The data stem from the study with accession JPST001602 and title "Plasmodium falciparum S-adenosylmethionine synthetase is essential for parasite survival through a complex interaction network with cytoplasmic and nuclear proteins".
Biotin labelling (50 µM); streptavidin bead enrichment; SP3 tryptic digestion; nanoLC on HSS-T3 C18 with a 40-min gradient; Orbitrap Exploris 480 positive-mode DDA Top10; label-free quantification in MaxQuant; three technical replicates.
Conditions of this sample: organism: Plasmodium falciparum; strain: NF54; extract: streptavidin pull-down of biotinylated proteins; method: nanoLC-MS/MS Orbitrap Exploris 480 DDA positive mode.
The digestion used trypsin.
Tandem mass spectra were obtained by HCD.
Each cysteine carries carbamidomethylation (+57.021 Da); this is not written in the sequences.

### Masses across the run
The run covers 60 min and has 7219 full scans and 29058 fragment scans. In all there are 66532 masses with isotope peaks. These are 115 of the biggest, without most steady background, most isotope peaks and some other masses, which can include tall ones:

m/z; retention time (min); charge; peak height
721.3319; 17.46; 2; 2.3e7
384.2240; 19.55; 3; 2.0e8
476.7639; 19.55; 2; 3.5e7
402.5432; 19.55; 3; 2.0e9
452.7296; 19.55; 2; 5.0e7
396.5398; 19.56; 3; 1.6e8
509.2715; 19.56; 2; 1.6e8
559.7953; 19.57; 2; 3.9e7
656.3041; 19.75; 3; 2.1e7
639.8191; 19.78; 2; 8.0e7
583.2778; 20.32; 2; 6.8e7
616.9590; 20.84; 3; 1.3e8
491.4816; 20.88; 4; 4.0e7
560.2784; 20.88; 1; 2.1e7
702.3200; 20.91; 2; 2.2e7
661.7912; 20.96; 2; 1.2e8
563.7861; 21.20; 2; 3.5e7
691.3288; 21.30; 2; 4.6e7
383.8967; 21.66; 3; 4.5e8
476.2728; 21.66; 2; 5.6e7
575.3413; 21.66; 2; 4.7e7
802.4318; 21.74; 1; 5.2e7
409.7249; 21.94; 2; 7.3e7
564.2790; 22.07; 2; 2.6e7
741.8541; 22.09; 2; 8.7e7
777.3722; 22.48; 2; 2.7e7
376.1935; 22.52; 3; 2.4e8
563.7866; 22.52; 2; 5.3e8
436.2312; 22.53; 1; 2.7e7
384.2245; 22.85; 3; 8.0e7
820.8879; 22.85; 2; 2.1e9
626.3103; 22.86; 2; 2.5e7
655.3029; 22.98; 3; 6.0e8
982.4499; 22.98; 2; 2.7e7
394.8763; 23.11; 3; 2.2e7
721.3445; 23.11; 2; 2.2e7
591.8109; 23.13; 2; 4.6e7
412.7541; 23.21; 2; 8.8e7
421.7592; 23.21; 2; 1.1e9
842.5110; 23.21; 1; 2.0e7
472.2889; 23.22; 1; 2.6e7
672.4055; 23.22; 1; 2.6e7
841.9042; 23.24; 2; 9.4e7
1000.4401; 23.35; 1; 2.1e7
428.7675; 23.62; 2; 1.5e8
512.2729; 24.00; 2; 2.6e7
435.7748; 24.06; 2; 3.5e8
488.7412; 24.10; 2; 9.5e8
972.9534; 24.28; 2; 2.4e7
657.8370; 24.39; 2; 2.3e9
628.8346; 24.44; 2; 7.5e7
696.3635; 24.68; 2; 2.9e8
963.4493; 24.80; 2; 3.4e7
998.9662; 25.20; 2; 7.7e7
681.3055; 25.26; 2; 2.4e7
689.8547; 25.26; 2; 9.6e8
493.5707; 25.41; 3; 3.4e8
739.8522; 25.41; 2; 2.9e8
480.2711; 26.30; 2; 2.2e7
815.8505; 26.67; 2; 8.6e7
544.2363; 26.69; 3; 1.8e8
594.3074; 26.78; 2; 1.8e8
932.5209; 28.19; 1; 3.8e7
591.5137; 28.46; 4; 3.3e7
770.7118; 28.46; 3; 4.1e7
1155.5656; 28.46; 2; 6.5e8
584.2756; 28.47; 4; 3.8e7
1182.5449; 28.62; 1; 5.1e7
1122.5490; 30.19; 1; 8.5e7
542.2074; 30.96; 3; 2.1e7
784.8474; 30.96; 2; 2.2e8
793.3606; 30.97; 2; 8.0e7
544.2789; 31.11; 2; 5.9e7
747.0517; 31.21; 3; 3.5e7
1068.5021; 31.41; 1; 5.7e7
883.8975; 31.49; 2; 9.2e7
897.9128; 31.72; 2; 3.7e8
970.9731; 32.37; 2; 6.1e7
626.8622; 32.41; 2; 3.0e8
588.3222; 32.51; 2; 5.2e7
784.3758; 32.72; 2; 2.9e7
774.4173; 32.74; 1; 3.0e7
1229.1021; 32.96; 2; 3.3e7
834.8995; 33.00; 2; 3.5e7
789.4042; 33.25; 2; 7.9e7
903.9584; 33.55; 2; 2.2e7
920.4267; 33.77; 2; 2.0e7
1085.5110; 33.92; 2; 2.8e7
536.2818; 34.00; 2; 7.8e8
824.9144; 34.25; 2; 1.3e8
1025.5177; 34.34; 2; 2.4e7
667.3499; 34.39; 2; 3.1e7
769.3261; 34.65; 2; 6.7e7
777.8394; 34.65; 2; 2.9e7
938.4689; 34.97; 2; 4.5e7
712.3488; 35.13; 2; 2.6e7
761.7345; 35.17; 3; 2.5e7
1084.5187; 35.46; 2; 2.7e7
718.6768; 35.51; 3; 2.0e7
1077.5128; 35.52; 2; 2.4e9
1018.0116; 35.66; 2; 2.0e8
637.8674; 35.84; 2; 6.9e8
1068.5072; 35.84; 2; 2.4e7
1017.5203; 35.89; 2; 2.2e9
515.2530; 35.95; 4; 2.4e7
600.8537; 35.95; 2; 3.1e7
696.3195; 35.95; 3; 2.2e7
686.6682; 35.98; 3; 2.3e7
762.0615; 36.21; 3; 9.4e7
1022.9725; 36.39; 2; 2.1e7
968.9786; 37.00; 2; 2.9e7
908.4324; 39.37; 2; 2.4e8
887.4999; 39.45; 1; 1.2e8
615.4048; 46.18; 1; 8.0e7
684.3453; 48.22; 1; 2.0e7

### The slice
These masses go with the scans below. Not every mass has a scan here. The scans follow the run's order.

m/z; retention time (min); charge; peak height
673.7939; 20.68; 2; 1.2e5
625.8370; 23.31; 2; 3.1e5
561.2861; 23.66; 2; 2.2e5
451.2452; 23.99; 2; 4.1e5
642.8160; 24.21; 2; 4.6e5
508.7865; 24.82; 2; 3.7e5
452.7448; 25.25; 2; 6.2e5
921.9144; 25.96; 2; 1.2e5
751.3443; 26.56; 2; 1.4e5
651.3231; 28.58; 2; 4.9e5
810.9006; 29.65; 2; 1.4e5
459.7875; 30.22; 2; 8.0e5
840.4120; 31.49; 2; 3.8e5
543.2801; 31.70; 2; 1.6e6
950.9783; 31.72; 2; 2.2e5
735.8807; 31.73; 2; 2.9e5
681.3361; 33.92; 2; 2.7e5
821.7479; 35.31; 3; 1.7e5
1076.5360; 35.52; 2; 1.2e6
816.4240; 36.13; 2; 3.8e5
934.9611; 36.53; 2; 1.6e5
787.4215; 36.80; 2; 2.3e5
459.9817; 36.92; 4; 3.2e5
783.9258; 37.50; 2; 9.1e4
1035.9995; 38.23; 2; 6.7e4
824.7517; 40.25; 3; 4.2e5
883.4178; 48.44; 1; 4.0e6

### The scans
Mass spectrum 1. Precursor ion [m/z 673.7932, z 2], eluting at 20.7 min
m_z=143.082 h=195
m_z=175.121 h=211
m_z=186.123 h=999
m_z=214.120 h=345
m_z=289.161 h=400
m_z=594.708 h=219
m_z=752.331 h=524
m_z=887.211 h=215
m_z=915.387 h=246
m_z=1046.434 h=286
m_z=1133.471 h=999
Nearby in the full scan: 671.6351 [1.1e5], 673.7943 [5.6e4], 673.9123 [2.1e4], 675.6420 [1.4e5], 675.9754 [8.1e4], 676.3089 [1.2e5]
Fragment ions:
* 175.12 = y1 +R
* 289.16 = y3 +GG
* 752.33 = y7
* 915.39 = y8 +Y
* 1046.43 = y9 +M
* 1133.47 = y10 +S
* 214.12 = b2 +NV
* 186.12 = a2
Suggested sequence: NVSMYYANDGGR
Match probability: 99%
Close rivals: nothing close

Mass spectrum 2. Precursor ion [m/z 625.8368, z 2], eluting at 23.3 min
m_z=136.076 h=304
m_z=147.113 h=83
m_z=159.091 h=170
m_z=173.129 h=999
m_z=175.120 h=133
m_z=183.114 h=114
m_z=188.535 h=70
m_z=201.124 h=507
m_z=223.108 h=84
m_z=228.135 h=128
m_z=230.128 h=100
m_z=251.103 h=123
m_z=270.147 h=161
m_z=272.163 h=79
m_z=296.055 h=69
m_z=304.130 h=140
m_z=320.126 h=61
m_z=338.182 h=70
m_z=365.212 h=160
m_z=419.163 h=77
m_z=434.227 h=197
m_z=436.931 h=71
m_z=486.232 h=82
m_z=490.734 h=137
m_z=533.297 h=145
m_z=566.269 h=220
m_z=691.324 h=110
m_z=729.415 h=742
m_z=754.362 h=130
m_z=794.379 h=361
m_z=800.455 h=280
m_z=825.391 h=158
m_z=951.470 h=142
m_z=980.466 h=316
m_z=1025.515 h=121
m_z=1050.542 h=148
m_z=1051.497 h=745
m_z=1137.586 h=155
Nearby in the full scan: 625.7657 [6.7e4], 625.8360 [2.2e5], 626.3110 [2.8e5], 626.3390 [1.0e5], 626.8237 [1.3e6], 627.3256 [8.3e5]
Fragment ions:
* 147.11 = y1 +K
* 434.23 = y4 +SAE
* 533.30 = y5 +V
* 729.42 = y7 +PV
* 365.21 = y7 2+
* 800.46 = y8 +A
* 1050.54 = y10 +SY
* 1137.59 = y11 +S
* 201.12 = b2 +LS
* 183.11 = b2-H2O
* 270.15 = b3-H2O
* 173.13 = a2
* 223.11 = internal SY-CO
* 251.10 = internal SY
* 136.08 = immonium Y
Suggested sequence: LSSYAPVVSAEK
Match probability: 99%
Close rivals: nothing close

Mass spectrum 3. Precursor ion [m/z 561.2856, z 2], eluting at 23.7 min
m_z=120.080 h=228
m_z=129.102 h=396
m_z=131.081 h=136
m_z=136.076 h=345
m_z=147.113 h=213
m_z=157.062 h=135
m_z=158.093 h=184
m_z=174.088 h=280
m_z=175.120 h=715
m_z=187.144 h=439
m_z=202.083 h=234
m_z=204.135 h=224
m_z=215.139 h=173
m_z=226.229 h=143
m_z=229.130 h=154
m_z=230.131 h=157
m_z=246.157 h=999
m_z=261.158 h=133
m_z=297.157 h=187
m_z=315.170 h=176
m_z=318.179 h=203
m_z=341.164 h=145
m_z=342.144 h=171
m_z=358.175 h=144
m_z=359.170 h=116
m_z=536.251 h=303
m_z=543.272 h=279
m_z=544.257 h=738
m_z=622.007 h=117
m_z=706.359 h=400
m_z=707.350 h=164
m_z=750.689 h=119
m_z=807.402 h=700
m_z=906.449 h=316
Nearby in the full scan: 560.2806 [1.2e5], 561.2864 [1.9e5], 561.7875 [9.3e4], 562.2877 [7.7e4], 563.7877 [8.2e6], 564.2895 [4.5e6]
Fragment ions:
* 147.11 = y1 +K
* 204.14 = y2 +G
* 261.16 = y3 +G
* 318.18 = y4 +G
* 536.25 = y6 +SM
* 706.36 = y8 +GL
* 807.40 = y9 +T
* 202.08 = b2 +NS
* 315.17 = b3 +L
* 129.10 = y1-H2O
* 297.16 = b3-H2O
* 174.09 = a2
Suggested sequence: NSLTGLSMGGGK
Match probability: 99%
Close rivals: nothing close

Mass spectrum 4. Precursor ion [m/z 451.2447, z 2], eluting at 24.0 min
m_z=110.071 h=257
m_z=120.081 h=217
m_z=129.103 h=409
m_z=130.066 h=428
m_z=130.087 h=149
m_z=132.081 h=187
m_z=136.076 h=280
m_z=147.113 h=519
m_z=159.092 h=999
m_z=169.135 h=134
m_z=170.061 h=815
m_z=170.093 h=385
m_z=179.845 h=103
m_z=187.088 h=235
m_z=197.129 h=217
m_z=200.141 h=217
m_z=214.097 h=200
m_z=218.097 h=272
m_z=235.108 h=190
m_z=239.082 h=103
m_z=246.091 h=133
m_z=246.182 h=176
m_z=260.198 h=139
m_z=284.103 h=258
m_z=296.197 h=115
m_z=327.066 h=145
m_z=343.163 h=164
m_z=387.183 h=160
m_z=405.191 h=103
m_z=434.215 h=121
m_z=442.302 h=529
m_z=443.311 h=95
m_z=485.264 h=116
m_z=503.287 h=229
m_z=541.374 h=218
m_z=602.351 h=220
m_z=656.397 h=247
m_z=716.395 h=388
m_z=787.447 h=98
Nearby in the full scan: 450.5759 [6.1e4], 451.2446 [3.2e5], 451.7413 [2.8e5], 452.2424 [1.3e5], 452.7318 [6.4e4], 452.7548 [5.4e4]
Fragment ions:
* 147.11 = y1 +K
* 246.18 = y2 +V
* 442.30 = y4 +PV
* 541.37 = y5 +V
* 656.40 = y6 +D
* 787.45 = y7 +M
* 246.09 = b2 +NM
* 129.10 = y1-H2O
* 130.09 = y1-NH3
* 218.10 = a2
* 296.20 = internal VPV
Suggested sequence: NMDVPVVK
Match probability: 99%
Close rivals: nothing close

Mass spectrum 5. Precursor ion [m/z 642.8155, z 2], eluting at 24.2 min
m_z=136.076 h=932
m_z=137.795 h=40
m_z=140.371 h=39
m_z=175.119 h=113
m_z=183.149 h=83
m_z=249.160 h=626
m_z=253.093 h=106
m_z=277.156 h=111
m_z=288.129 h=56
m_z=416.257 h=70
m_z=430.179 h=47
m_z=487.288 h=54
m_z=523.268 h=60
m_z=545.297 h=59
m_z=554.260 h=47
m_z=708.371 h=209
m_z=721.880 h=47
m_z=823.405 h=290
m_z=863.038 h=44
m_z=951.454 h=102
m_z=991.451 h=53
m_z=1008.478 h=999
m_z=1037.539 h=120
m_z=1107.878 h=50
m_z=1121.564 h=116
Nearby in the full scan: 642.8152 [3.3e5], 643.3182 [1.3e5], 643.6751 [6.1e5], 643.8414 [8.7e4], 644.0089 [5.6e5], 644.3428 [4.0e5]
Fragment ions:
* 175.12 = y1 +R
* 416.26 = y3 +QL
* 708.37 = y5 +YE
* 823.41 = y6 +D
* 951.45 = y7 +Q
* 1008.48 = y8 +G
* 1121.56 = y9 +L
* 277.16 = b2 +YL
* 991.45 = y8-NH3
* 249.16 = a2
* 136.08 = immonium Y
Suggested sequence: YLGQDYEQLR
Match probability: 99%
Close rivals: nothing close

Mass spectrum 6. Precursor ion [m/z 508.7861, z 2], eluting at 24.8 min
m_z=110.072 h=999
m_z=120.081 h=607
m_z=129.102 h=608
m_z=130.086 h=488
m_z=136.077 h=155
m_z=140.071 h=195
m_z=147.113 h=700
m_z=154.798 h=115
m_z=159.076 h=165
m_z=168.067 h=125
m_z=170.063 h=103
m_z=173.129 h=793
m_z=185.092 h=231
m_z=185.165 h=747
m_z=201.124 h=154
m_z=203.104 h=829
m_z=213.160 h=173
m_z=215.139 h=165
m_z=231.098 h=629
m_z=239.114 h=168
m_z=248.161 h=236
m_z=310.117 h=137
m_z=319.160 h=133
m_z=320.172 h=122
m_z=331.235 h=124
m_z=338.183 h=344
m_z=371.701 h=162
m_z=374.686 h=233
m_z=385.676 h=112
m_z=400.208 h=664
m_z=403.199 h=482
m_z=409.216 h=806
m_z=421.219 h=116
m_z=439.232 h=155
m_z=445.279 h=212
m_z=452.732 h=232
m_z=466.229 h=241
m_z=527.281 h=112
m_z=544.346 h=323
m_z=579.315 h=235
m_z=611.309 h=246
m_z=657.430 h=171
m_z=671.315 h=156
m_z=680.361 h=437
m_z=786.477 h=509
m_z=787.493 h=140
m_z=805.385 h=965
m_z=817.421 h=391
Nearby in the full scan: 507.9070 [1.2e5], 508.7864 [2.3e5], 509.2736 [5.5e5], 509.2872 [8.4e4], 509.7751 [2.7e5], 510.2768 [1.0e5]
Fragment ions:
* 147.11 = y1 +K
* 331.24 = y3 +AL
* 445.28 = y4 +N
* 544.35 = y5 +V
* 657.43 = y6 +I
* 786.48 = y7 +E
* 231.10 = b2 +TE
* 129.10 = y1-H2O
* 130.09 = y1-NH3
* 203.10 = a2
Suggested sequence: TEEIVNALK
Match probability: 99%
Close rivals: nothing close
Apparently also in the isolation window: SLHTLFGDK, 2+, precursor 509.27. Ions: b2 201.12, y3 319.16, b3 338.18, b4 439.23, y4 466.23, y5 579.32, y6 680.36, y7 817.42

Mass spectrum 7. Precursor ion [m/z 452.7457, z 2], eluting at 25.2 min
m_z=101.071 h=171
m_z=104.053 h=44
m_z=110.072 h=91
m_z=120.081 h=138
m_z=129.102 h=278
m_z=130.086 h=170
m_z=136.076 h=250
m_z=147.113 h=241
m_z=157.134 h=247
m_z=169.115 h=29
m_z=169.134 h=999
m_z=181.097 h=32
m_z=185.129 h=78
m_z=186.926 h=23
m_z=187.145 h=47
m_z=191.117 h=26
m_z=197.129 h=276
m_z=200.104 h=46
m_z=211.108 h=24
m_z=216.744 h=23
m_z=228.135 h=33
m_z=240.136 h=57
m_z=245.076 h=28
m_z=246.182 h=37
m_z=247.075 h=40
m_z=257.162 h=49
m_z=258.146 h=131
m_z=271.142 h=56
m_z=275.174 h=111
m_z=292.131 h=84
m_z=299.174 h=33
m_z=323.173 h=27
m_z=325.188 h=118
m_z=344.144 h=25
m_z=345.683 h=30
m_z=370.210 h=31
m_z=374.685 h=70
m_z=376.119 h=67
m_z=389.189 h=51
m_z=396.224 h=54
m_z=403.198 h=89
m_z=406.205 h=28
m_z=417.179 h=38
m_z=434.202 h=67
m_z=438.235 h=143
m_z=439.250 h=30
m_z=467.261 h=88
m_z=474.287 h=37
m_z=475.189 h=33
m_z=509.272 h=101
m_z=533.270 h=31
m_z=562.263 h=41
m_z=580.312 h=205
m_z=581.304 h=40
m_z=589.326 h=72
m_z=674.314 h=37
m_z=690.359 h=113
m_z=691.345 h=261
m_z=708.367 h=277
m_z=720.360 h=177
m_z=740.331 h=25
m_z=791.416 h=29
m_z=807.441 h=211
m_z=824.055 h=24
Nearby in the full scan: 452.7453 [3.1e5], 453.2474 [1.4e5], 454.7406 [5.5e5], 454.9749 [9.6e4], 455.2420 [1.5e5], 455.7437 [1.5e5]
Fragment ions:
* 147.11 = y1 +K
* 275.17 = y2 +Q
* 438.24 = y3 +Y
* 509.27 = y4 +A
* 580.31 = y5 +A
* 708.37 = y6 +Q
* 807.44 = y7 +V
* 197.13 = b2 +PV
* 325.19 = b3 +Q
* 396.22 = b4 +A
* 467.26 = b5 +A
* 129.10 = y1-H2O
* 130.09 = y1-NH3
* 257.16 = y2-H2O
* 258.15 = y2-NH3
* 691.35 = y6-NH3
* 169.13 = a2
* 200.10 = internal QA
* 228.14 = internal VQ
* 271.14 = internal QAA
* 292.13 = internal YQ
* 299.17 = internal VQA
* 370.21 = internal VQAA
* 434.20 = internal QAAY
* 101.07 = immonium Q
* 136.08 = immonium Y
Suggested sequence: PVQAAYQK
Match probability: 90%
Close rivals: nothing close

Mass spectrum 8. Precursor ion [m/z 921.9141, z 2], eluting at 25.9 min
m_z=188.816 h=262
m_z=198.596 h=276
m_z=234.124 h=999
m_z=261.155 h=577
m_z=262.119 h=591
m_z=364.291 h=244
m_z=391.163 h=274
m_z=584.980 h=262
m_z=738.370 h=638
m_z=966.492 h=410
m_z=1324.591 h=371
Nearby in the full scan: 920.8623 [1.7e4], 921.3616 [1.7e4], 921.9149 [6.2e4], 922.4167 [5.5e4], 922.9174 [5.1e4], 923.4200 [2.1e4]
Fragment ions:
* 261.16 = y2 +NK
* 738.37 = y6
* 966.49 = y8 +DL
* 1324.59 = y11 +DNE
* 262.12 = b2 +NF
* 391.16 = b3 +E
* 234.12 = a2
Suggested sequence: NFEQDNEDLYNSINK
Match probability: 90%
Close rivals: nothing close

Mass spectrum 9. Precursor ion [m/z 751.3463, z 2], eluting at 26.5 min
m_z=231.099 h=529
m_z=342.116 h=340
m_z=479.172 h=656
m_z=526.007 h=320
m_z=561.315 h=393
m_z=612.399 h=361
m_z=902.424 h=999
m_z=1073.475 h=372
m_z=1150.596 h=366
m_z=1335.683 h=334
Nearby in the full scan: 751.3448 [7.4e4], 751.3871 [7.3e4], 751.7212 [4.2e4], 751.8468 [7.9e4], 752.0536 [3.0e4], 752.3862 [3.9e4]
Fragment ions:
* 342.12 = y2 +CY
* 479.17 = y3 +H
* 902.42 = y7
* 1073.48 = y9 +GN
* 231.10 = a2
* 561.32 = internal PVNIH
Suggested sequence: EELGGNPVNIHCY
Match probability: 80%
Close rivals: nothing close

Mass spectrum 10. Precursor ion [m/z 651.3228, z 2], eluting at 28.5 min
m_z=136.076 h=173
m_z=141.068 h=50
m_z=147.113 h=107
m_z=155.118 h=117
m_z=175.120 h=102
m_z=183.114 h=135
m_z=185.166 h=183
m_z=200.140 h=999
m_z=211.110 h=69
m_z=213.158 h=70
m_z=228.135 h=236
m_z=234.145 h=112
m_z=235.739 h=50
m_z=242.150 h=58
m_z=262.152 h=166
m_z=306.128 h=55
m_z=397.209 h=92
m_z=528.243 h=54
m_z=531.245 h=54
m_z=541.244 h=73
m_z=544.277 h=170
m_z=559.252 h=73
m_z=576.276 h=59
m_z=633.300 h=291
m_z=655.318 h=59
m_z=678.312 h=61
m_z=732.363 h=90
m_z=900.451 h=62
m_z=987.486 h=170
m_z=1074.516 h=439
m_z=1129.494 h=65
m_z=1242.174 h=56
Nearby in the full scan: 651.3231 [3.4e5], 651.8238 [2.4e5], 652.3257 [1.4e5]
Fragment ions:
* 147.11 = y1 +K
* 234.15 = y2 +S
* 397.21 = y3 +Y
* 544.28 = y4 +F
* 900.45 = y7 +DLQ
* 987.49 = y8 +S
* 1074.52 = y9 +S
* 228.14 = b2 +NL
* 211.11 = b2-NH3
* 200.14 = a2
* 242.15 = internal LQ
* 136.08 = immonium Y
Suggested sequence: NLSSDLQFYSK
Match probability: 99%
Close rivals: nothing close

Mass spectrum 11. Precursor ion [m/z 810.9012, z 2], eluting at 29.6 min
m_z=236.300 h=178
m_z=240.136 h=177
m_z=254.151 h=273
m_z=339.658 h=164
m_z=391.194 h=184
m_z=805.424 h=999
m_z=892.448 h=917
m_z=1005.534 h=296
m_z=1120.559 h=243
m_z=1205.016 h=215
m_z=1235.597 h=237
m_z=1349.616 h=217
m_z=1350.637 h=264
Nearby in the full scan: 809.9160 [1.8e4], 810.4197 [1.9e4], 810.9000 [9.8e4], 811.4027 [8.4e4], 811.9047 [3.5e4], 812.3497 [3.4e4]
Fragment ions:
* 805.42 = y6
* 892.45 = y7 +S
* 1005.53 = y8 +L
* 1120.56 = y9 +D
* 1235.60 = y10 +D
* 1349.62 = y11 +N
* 254.15 = b3-H2O
Suggested sequence: ASLNDDLSPLQYER
Match probability: 90%
Close rivals: nothing close

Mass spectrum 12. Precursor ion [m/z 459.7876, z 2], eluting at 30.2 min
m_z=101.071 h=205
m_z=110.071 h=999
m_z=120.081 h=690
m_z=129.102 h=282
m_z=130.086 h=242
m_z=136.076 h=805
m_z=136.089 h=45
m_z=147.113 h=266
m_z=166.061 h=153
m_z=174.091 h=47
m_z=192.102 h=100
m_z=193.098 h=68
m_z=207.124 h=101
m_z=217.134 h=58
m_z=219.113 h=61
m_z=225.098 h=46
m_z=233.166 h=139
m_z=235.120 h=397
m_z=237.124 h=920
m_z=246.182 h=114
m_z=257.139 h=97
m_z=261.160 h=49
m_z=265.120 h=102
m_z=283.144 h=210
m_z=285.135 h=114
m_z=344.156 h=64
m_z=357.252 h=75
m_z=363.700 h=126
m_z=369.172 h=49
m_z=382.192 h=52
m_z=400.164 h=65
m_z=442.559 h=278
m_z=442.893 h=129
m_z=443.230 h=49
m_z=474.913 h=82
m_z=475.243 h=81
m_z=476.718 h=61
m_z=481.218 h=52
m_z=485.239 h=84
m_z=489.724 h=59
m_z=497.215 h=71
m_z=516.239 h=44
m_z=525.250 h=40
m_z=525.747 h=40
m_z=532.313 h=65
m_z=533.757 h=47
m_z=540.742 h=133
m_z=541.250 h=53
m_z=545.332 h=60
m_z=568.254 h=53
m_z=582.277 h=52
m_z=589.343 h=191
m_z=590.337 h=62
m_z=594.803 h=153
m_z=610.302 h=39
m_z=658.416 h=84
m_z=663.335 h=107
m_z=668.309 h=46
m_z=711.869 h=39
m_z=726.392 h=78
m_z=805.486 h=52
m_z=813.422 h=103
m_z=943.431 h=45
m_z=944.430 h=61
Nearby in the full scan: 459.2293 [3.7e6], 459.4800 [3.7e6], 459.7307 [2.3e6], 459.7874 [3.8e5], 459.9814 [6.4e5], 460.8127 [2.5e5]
Fragment ions: no assignments
Suggested sequence: not identified

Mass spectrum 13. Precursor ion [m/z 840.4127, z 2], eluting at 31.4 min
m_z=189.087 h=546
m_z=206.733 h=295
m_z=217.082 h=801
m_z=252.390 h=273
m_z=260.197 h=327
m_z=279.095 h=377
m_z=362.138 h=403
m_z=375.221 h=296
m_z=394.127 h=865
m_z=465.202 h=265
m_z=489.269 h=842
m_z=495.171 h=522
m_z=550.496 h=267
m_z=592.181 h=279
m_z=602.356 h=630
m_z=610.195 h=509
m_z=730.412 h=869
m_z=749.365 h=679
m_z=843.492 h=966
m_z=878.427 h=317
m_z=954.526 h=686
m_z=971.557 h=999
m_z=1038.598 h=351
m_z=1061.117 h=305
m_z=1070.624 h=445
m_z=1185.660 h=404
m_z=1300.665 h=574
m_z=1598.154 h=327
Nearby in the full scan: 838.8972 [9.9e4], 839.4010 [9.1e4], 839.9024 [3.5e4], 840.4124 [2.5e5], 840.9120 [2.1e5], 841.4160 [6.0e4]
Fragment ions:
* 260.20 = y2 +LK
* 375.22 = y3 +D
* 489.27 = y4 +N
* 602.36 = y5 +I
* 730.41 = y6 +Q
* 843.49 = y7 +I
* 971.56 = y8 +Q
* 1070.62 = y9 +V
* 1185.66 = y10 +D
* 1300.67 = y11 +D
* 217.08 = b2 +DT
* 495.17 = b4 +YD
* 610.20 = b5 +D
* 954.53 = y8-NH3
* 362.14 = b3-H2O
* 592.18 = b5-H2O
* 189.09 = a2
* 394.13 = internal YDD
Suggested sequence: DTYDDVQIQINDLK
Match probability: 99%
Close rivals: nothing close

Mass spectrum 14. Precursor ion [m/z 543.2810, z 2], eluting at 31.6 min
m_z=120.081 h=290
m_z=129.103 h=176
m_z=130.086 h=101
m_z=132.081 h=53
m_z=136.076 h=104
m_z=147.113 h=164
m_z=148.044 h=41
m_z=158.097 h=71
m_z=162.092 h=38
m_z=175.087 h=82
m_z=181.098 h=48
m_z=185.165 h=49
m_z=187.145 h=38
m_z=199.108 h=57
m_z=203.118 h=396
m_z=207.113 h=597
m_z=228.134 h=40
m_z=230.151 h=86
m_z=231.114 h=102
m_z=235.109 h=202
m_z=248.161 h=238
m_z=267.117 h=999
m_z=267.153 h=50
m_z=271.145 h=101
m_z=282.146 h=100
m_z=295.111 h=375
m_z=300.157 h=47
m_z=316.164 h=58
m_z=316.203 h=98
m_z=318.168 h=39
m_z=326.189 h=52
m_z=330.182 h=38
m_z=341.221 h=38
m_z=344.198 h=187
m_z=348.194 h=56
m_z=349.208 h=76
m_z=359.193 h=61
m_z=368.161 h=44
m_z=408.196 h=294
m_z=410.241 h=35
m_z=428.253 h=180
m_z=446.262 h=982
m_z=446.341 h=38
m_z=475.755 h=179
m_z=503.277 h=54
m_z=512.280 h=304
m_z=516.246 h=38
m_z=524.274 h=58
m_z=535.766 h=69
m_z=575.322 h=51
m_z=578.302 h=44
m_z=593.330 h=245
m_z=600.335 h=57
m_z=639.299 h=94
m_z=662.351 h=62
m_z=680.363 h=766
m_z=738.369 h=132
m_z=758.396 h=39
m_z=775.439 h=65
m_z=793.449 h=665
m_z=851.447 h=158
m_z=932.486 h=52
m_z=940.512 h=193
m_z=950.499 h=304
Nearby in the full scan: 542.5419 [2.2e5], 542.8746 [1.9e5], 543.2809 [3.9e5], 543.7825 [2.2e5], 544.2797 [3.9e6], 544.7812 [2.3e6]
Fragment ions:
* 147.11 = y1 +K
* 524.27 = y4 +TFE
* 639.30 = y5 +D
* 738.37 = y6 +V
* 851.45 = y7 +L
* 235.11 = b2 +SF
* 348.19 = b3 +L
* 129.10 = y1-H2O
* 130.09 = y1-NH3
* 330.18 = b3-H2O
* 207.11 = a2
* 120.08 = immonium F
Suggested sequence: SFLVDTFEK
Match probability: 85%
Close rivals: nothing close

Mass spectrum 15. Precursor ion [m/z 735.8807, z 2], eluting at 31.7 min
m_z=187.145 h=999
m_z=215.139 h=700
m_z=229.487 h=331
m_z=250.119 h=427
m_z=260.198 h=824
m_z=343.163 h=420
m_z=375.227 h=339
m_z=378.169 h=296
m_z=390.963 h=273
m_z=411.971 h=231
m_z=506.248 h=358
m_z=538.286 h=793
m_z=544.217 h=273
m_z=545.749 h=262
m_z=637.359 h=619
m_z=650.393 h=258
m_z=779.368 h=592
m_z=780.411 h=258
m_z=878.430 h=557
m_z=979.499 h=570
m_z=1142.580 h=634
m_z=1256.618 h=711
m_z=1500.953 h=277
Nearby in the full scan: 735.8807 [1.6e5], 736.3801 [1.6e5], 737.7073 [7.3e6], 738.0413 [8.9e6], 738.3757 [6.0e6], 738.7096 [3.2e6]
Fragment ions:
* 260.20 = y2 +IK
* 375.23 = y3 +D
* 538.29 = y4 +Y
* 637.36 = y5 +V
* 979.50 = y8 +DNL
* 1142.58 = y9 +Y
* 1256.62 = y10 +N
* 215.14 = b2 +LT
* 187.15 = a2
* 343.16 = internal DNL
* 378.17 = internal VYD
Suggested sequence: LTNYDNLVYDIK
Match probability: 99%
Close rivals: nothing close

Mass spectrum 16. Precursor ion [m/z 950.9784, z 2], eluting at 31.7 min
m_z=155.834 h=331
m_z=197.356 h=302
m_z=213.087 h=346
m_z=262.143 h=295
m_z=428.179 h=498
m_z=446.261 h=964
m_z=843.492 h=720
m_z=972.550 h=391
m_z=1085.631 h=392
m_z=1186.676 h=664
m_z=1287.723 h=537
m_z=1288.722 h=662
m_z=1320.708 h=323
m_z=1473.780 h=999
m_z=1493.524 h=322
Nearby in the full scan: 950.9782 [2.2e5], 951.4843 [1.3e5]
Fragment ions:
* 262.14 = y2 +DK
* 446.26 = y4 +LA
* 843.49 = y9
* 972.55 = y10 +E
* 1085.63 = y11 +L
* 1186.68 = y12 +T
* 1287.72 = y13 +T
* 1473.78 = y15 +GE
* 213.09 = b2 +DP
* 428.18 = b4 +NT
* 1288.72 = y13 iso1
Suggested sequence: DPNTGETTLEGGALVLADK
Match probability: 99%
Close rivals: nothing close

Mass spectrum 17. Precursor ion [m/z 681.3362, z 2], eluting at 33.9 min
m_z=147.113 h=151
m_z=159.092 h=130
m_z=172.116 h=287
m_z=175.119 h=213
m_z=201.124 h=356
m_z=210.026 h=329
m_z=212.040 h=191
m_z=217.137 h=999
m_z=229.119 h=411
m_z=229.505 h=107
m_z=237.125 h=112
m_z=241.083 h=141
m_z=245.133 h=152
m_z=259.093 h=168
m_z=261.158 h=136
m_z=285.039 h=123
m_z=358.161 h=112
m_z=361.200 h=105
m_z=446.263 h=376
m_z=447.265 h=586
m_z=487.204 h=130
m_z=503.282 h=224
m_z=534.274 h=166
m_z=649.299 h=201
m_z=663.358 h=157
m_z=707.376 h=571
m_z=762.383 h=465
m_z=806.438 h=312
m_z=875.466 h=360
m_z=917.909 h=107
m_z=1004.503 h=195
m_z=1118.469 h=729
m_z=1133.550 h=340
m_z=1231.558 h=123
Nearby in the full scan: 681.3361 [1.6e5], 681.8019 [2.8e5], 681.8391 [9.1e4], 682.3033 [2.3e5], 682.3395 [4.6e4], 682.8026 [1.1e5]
Fragment ions:
* 175.12 = y1 +R
* 534.27 = y4 +MID
* 649.30 = y5 +D
* 762.38 = y6 +I
* 875.47 = y7 +I
* 1004.50 = y8 +E
* 1133.55 = y9 +E
* 229.12 = b2 +VE
* 358.16 = b3 +E
* 487.20 = b4 +E
* 201.12 = a2
Suggested sequence: VEEEIIDMIDR
Match probability: 99%
Close rivals: nothing close

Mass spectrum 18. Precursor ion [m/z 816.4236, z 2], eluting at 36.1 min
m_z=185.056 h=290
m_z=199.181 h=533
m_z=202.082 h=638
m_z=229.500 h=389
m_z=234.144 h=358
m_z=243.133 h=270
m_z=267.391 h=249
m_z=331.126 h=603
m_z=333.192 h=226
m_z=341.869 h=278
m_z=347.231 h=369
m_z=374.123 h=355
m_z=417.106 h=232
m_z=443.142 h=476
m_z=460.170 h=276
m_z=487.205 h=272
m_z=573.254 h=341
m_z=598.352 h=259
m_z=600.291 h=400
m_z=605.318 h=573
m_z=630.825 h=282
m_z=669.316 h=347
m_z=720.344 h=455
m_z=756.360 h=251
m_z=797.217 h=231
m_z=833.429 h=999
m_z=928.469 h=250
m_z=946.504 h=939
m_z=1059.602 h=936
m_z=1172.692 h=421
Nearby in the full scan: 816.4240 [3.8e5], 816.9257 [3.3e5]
Fragment ions:
* 234.14 = y2 +SK
* 347.23 = y3 +L
* 605.32 = y5 +EE
* 720.34 = y6 +D
* 833.43 = y7 +I
* 946.50 = y8 +I
* 1059.60 = y9 +L
* 1172.69 = y10 +L
* 202.08 = b2 +SN
* 331.13 = b3 +E
* 460.17 = b4 +E
* 573.25 = b5 +L
* 185.06 = b2-NH3
* 443.14 = b4-NH3
* 669.32 = b6-NH3
* 243.13 = internal EL
* 374.12 = internal DEE
* 487.21 = internal IDEE
Suggested sequence: SNEELLIIDEELSK
Match probability: 99%
Close rivals: nothing close

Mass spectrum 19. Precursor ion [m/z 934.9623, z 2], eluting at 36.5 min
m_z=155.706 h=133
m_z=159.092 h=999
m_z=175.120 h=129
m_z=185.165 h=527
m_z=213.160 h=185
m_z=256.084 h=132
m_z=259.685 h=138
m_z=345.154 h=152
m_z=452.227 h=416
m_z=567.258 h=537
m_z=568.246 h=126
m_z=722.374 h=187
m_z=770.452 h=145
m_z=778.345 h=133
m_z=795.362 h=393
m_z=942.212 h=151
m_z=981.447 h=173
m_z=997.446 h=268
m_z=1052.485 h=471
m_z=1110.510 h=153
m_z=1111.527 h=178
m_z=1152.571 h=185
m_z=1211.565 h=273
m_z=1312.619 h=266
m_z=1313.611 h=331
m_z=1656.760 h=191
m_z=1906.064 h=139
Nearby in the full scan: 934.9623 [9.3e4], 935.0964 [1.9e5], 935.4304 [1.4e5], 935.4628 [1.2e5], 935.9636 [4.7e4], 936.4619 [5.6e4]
Fragment ions:
* 722.37 = y6
* 1110.51 = y9 +ICD
* 1211.57 = y10 +T
* 1312.62 = y11 +T
* 1656.76 = y14 +GTW
* 213.16 = b2 +VI
* 185.17 = a2
* 345.15 = internal GTW
* 159.09 = immonium W
* 1313.61 = y11 iso1
Suggested sequence: VIGTWTTICDEGFEIK
Match probability: 90%
Close rivals: nothing close

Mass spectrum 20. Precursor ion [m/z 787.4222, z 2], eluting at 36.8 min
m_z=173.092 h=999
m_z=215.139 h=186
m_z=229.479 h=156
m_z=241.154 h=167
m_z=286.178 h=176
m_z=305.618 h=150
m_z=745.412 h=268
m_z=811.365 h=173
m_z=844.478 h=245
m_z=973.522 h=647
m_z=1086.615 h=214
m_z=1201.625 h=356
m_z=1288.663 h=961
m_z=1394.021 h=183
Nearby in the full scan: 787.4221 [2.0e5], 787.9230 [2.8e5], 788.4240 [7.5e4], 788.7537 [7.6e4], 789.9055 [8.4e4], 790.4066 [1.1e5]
Fragment ions:
* 745.41 = y6
* 844.48 = y7 +V
* 973.52 = y8 +E
* 1086.62 = y9 +I
* 1201.63 = y10 +D
* 1288.66 = y11 +S
* 173.09 = b2 +TA
* 286.18 = b3 +L
Suggested sequence: TALSDIEVNLEEIK
Match probability: 99%
Close rivals: nothing close

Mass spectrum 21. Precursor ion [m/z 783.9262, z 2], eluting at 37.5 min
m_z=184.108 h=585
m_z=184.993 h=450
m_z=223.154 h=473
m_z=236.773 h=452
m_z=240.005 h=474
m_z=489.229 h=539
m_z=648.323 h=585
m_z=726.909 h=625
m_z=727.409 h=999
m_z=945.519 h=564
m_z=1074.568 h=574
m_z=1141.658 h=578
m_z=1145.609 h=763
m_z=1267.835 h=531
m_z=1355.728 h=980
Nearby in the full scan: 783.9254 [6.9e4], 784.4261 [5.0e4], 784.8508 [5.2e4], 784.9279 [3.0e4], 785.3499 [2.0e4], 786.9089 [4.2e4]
Fragment ions:
* 648.32 = y6
* 945.52 = y9 +ALL
* 1074.57 = y10 +E
* 1145.61 = y11 +A
* 1355.73 = y13 +PL
* 726.91 = y14 2+ +P
* 184.11 = a2
* 727.41 = y14 2+ iso1
Suggested sequence: NPPLAEALLSGDLEK
Match probability: 90%
Close rivals: nothing close

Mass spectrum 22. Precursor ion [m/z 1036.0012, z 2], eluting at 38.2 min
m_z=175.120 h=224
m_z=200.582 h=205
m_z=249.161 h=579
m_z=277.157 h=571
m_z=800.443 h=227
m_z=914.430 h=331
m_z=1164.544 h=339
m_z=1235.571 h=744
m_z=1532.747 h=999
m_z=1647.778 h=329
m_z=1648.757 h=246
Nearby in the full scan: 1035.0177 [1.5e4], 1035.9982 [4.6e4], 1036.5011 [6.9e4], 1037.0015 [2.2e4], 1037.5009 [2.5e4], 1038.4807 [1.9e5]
Fragment ions:
* 175.12 = y1 +R
* 914.43 = y7
* 1164.54 = y9 +SY
* 1235.57 = y10 +A
* 1532.75 = y13 +PTV
* 1647.78 = y14 +D
* 277.16 = b2 +IY
* 249.16 = a2
Suggested sequence: IYFDPTVASYAYYNLDR
Match probability: 90%
Close rivals: nothing close

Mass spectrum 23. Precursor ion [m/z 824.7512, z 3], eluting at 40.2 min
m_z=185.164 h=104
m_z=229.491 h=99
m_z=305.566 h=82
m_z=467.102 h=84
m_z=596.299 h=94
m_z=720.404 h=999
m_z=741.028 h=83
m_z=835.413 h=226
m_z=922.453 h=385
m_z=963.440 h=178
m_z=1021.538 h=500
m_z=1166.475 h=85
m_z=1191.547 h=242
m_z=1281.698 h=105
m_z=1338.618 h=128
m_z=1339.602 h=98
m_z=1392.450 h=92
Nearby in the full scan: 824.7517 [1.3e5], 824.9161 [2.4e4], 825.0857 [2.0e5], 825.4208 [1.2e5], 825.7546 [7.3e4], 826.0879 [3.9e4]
Fragment ions:
* 720.40 = y6
* 922.45 = y8 +SD
* 1021.54 = y9 +V
* 1281.70 = y11 +FI
* 963.44 = b8
* 1191.55 = b10 +ID
* 1338.62 = b11 +F
Suggested sequence: DLKDEYAQIDFIVSDPVVSYR
Match probability: 90%
Close rivals: nothing close

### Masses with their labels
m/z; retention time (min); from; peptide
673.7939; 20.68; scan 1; NVSMYYANDGGR
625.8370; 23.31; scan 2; LSSYAPVVSAEK
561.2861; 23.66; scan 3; NSLTGLSMGGGK
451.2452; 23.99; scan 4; NMDVPVVK
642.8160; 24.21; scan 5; YLGQDYEQLR
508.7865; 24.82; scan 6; TEEIVNALK
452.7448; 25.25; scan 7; PVQAAYQK
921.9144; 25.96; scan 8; NFEQDNEDLYNSINK
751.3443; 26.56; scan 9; EELGGNPVNIHCY (uncertain)
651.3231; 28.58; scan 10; NLSSDLQFYSK
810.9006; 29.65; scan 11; ASLNDDLSPLQYER
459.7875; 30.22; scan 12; unlabelled
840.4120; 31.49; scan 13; DTYDDVQIQINDLK
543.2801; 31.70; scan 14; SFLVDTFEK
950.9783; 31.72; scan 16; DPNTGETTLEGGALVLADK
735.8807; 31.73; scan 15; LTNYDNLVYDIK
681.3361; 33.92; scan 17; VEEEIIDMIDR
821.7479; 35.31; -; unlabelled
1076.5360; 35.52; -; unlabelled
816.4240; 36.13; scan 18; SNEELLIIDEELSK
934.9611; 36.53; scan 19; VIGTWTTICDEGFEIK
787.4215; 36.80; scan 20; TALSDIEVNLEEIK
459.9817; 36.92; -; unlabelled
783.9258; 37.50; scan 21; NPPLAEALLSGDLEK
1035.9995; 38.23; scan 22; IYFDPTVASYAYYNLDR
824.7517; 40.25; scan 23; DLKDEYAQIDFIVSDPVVSYR
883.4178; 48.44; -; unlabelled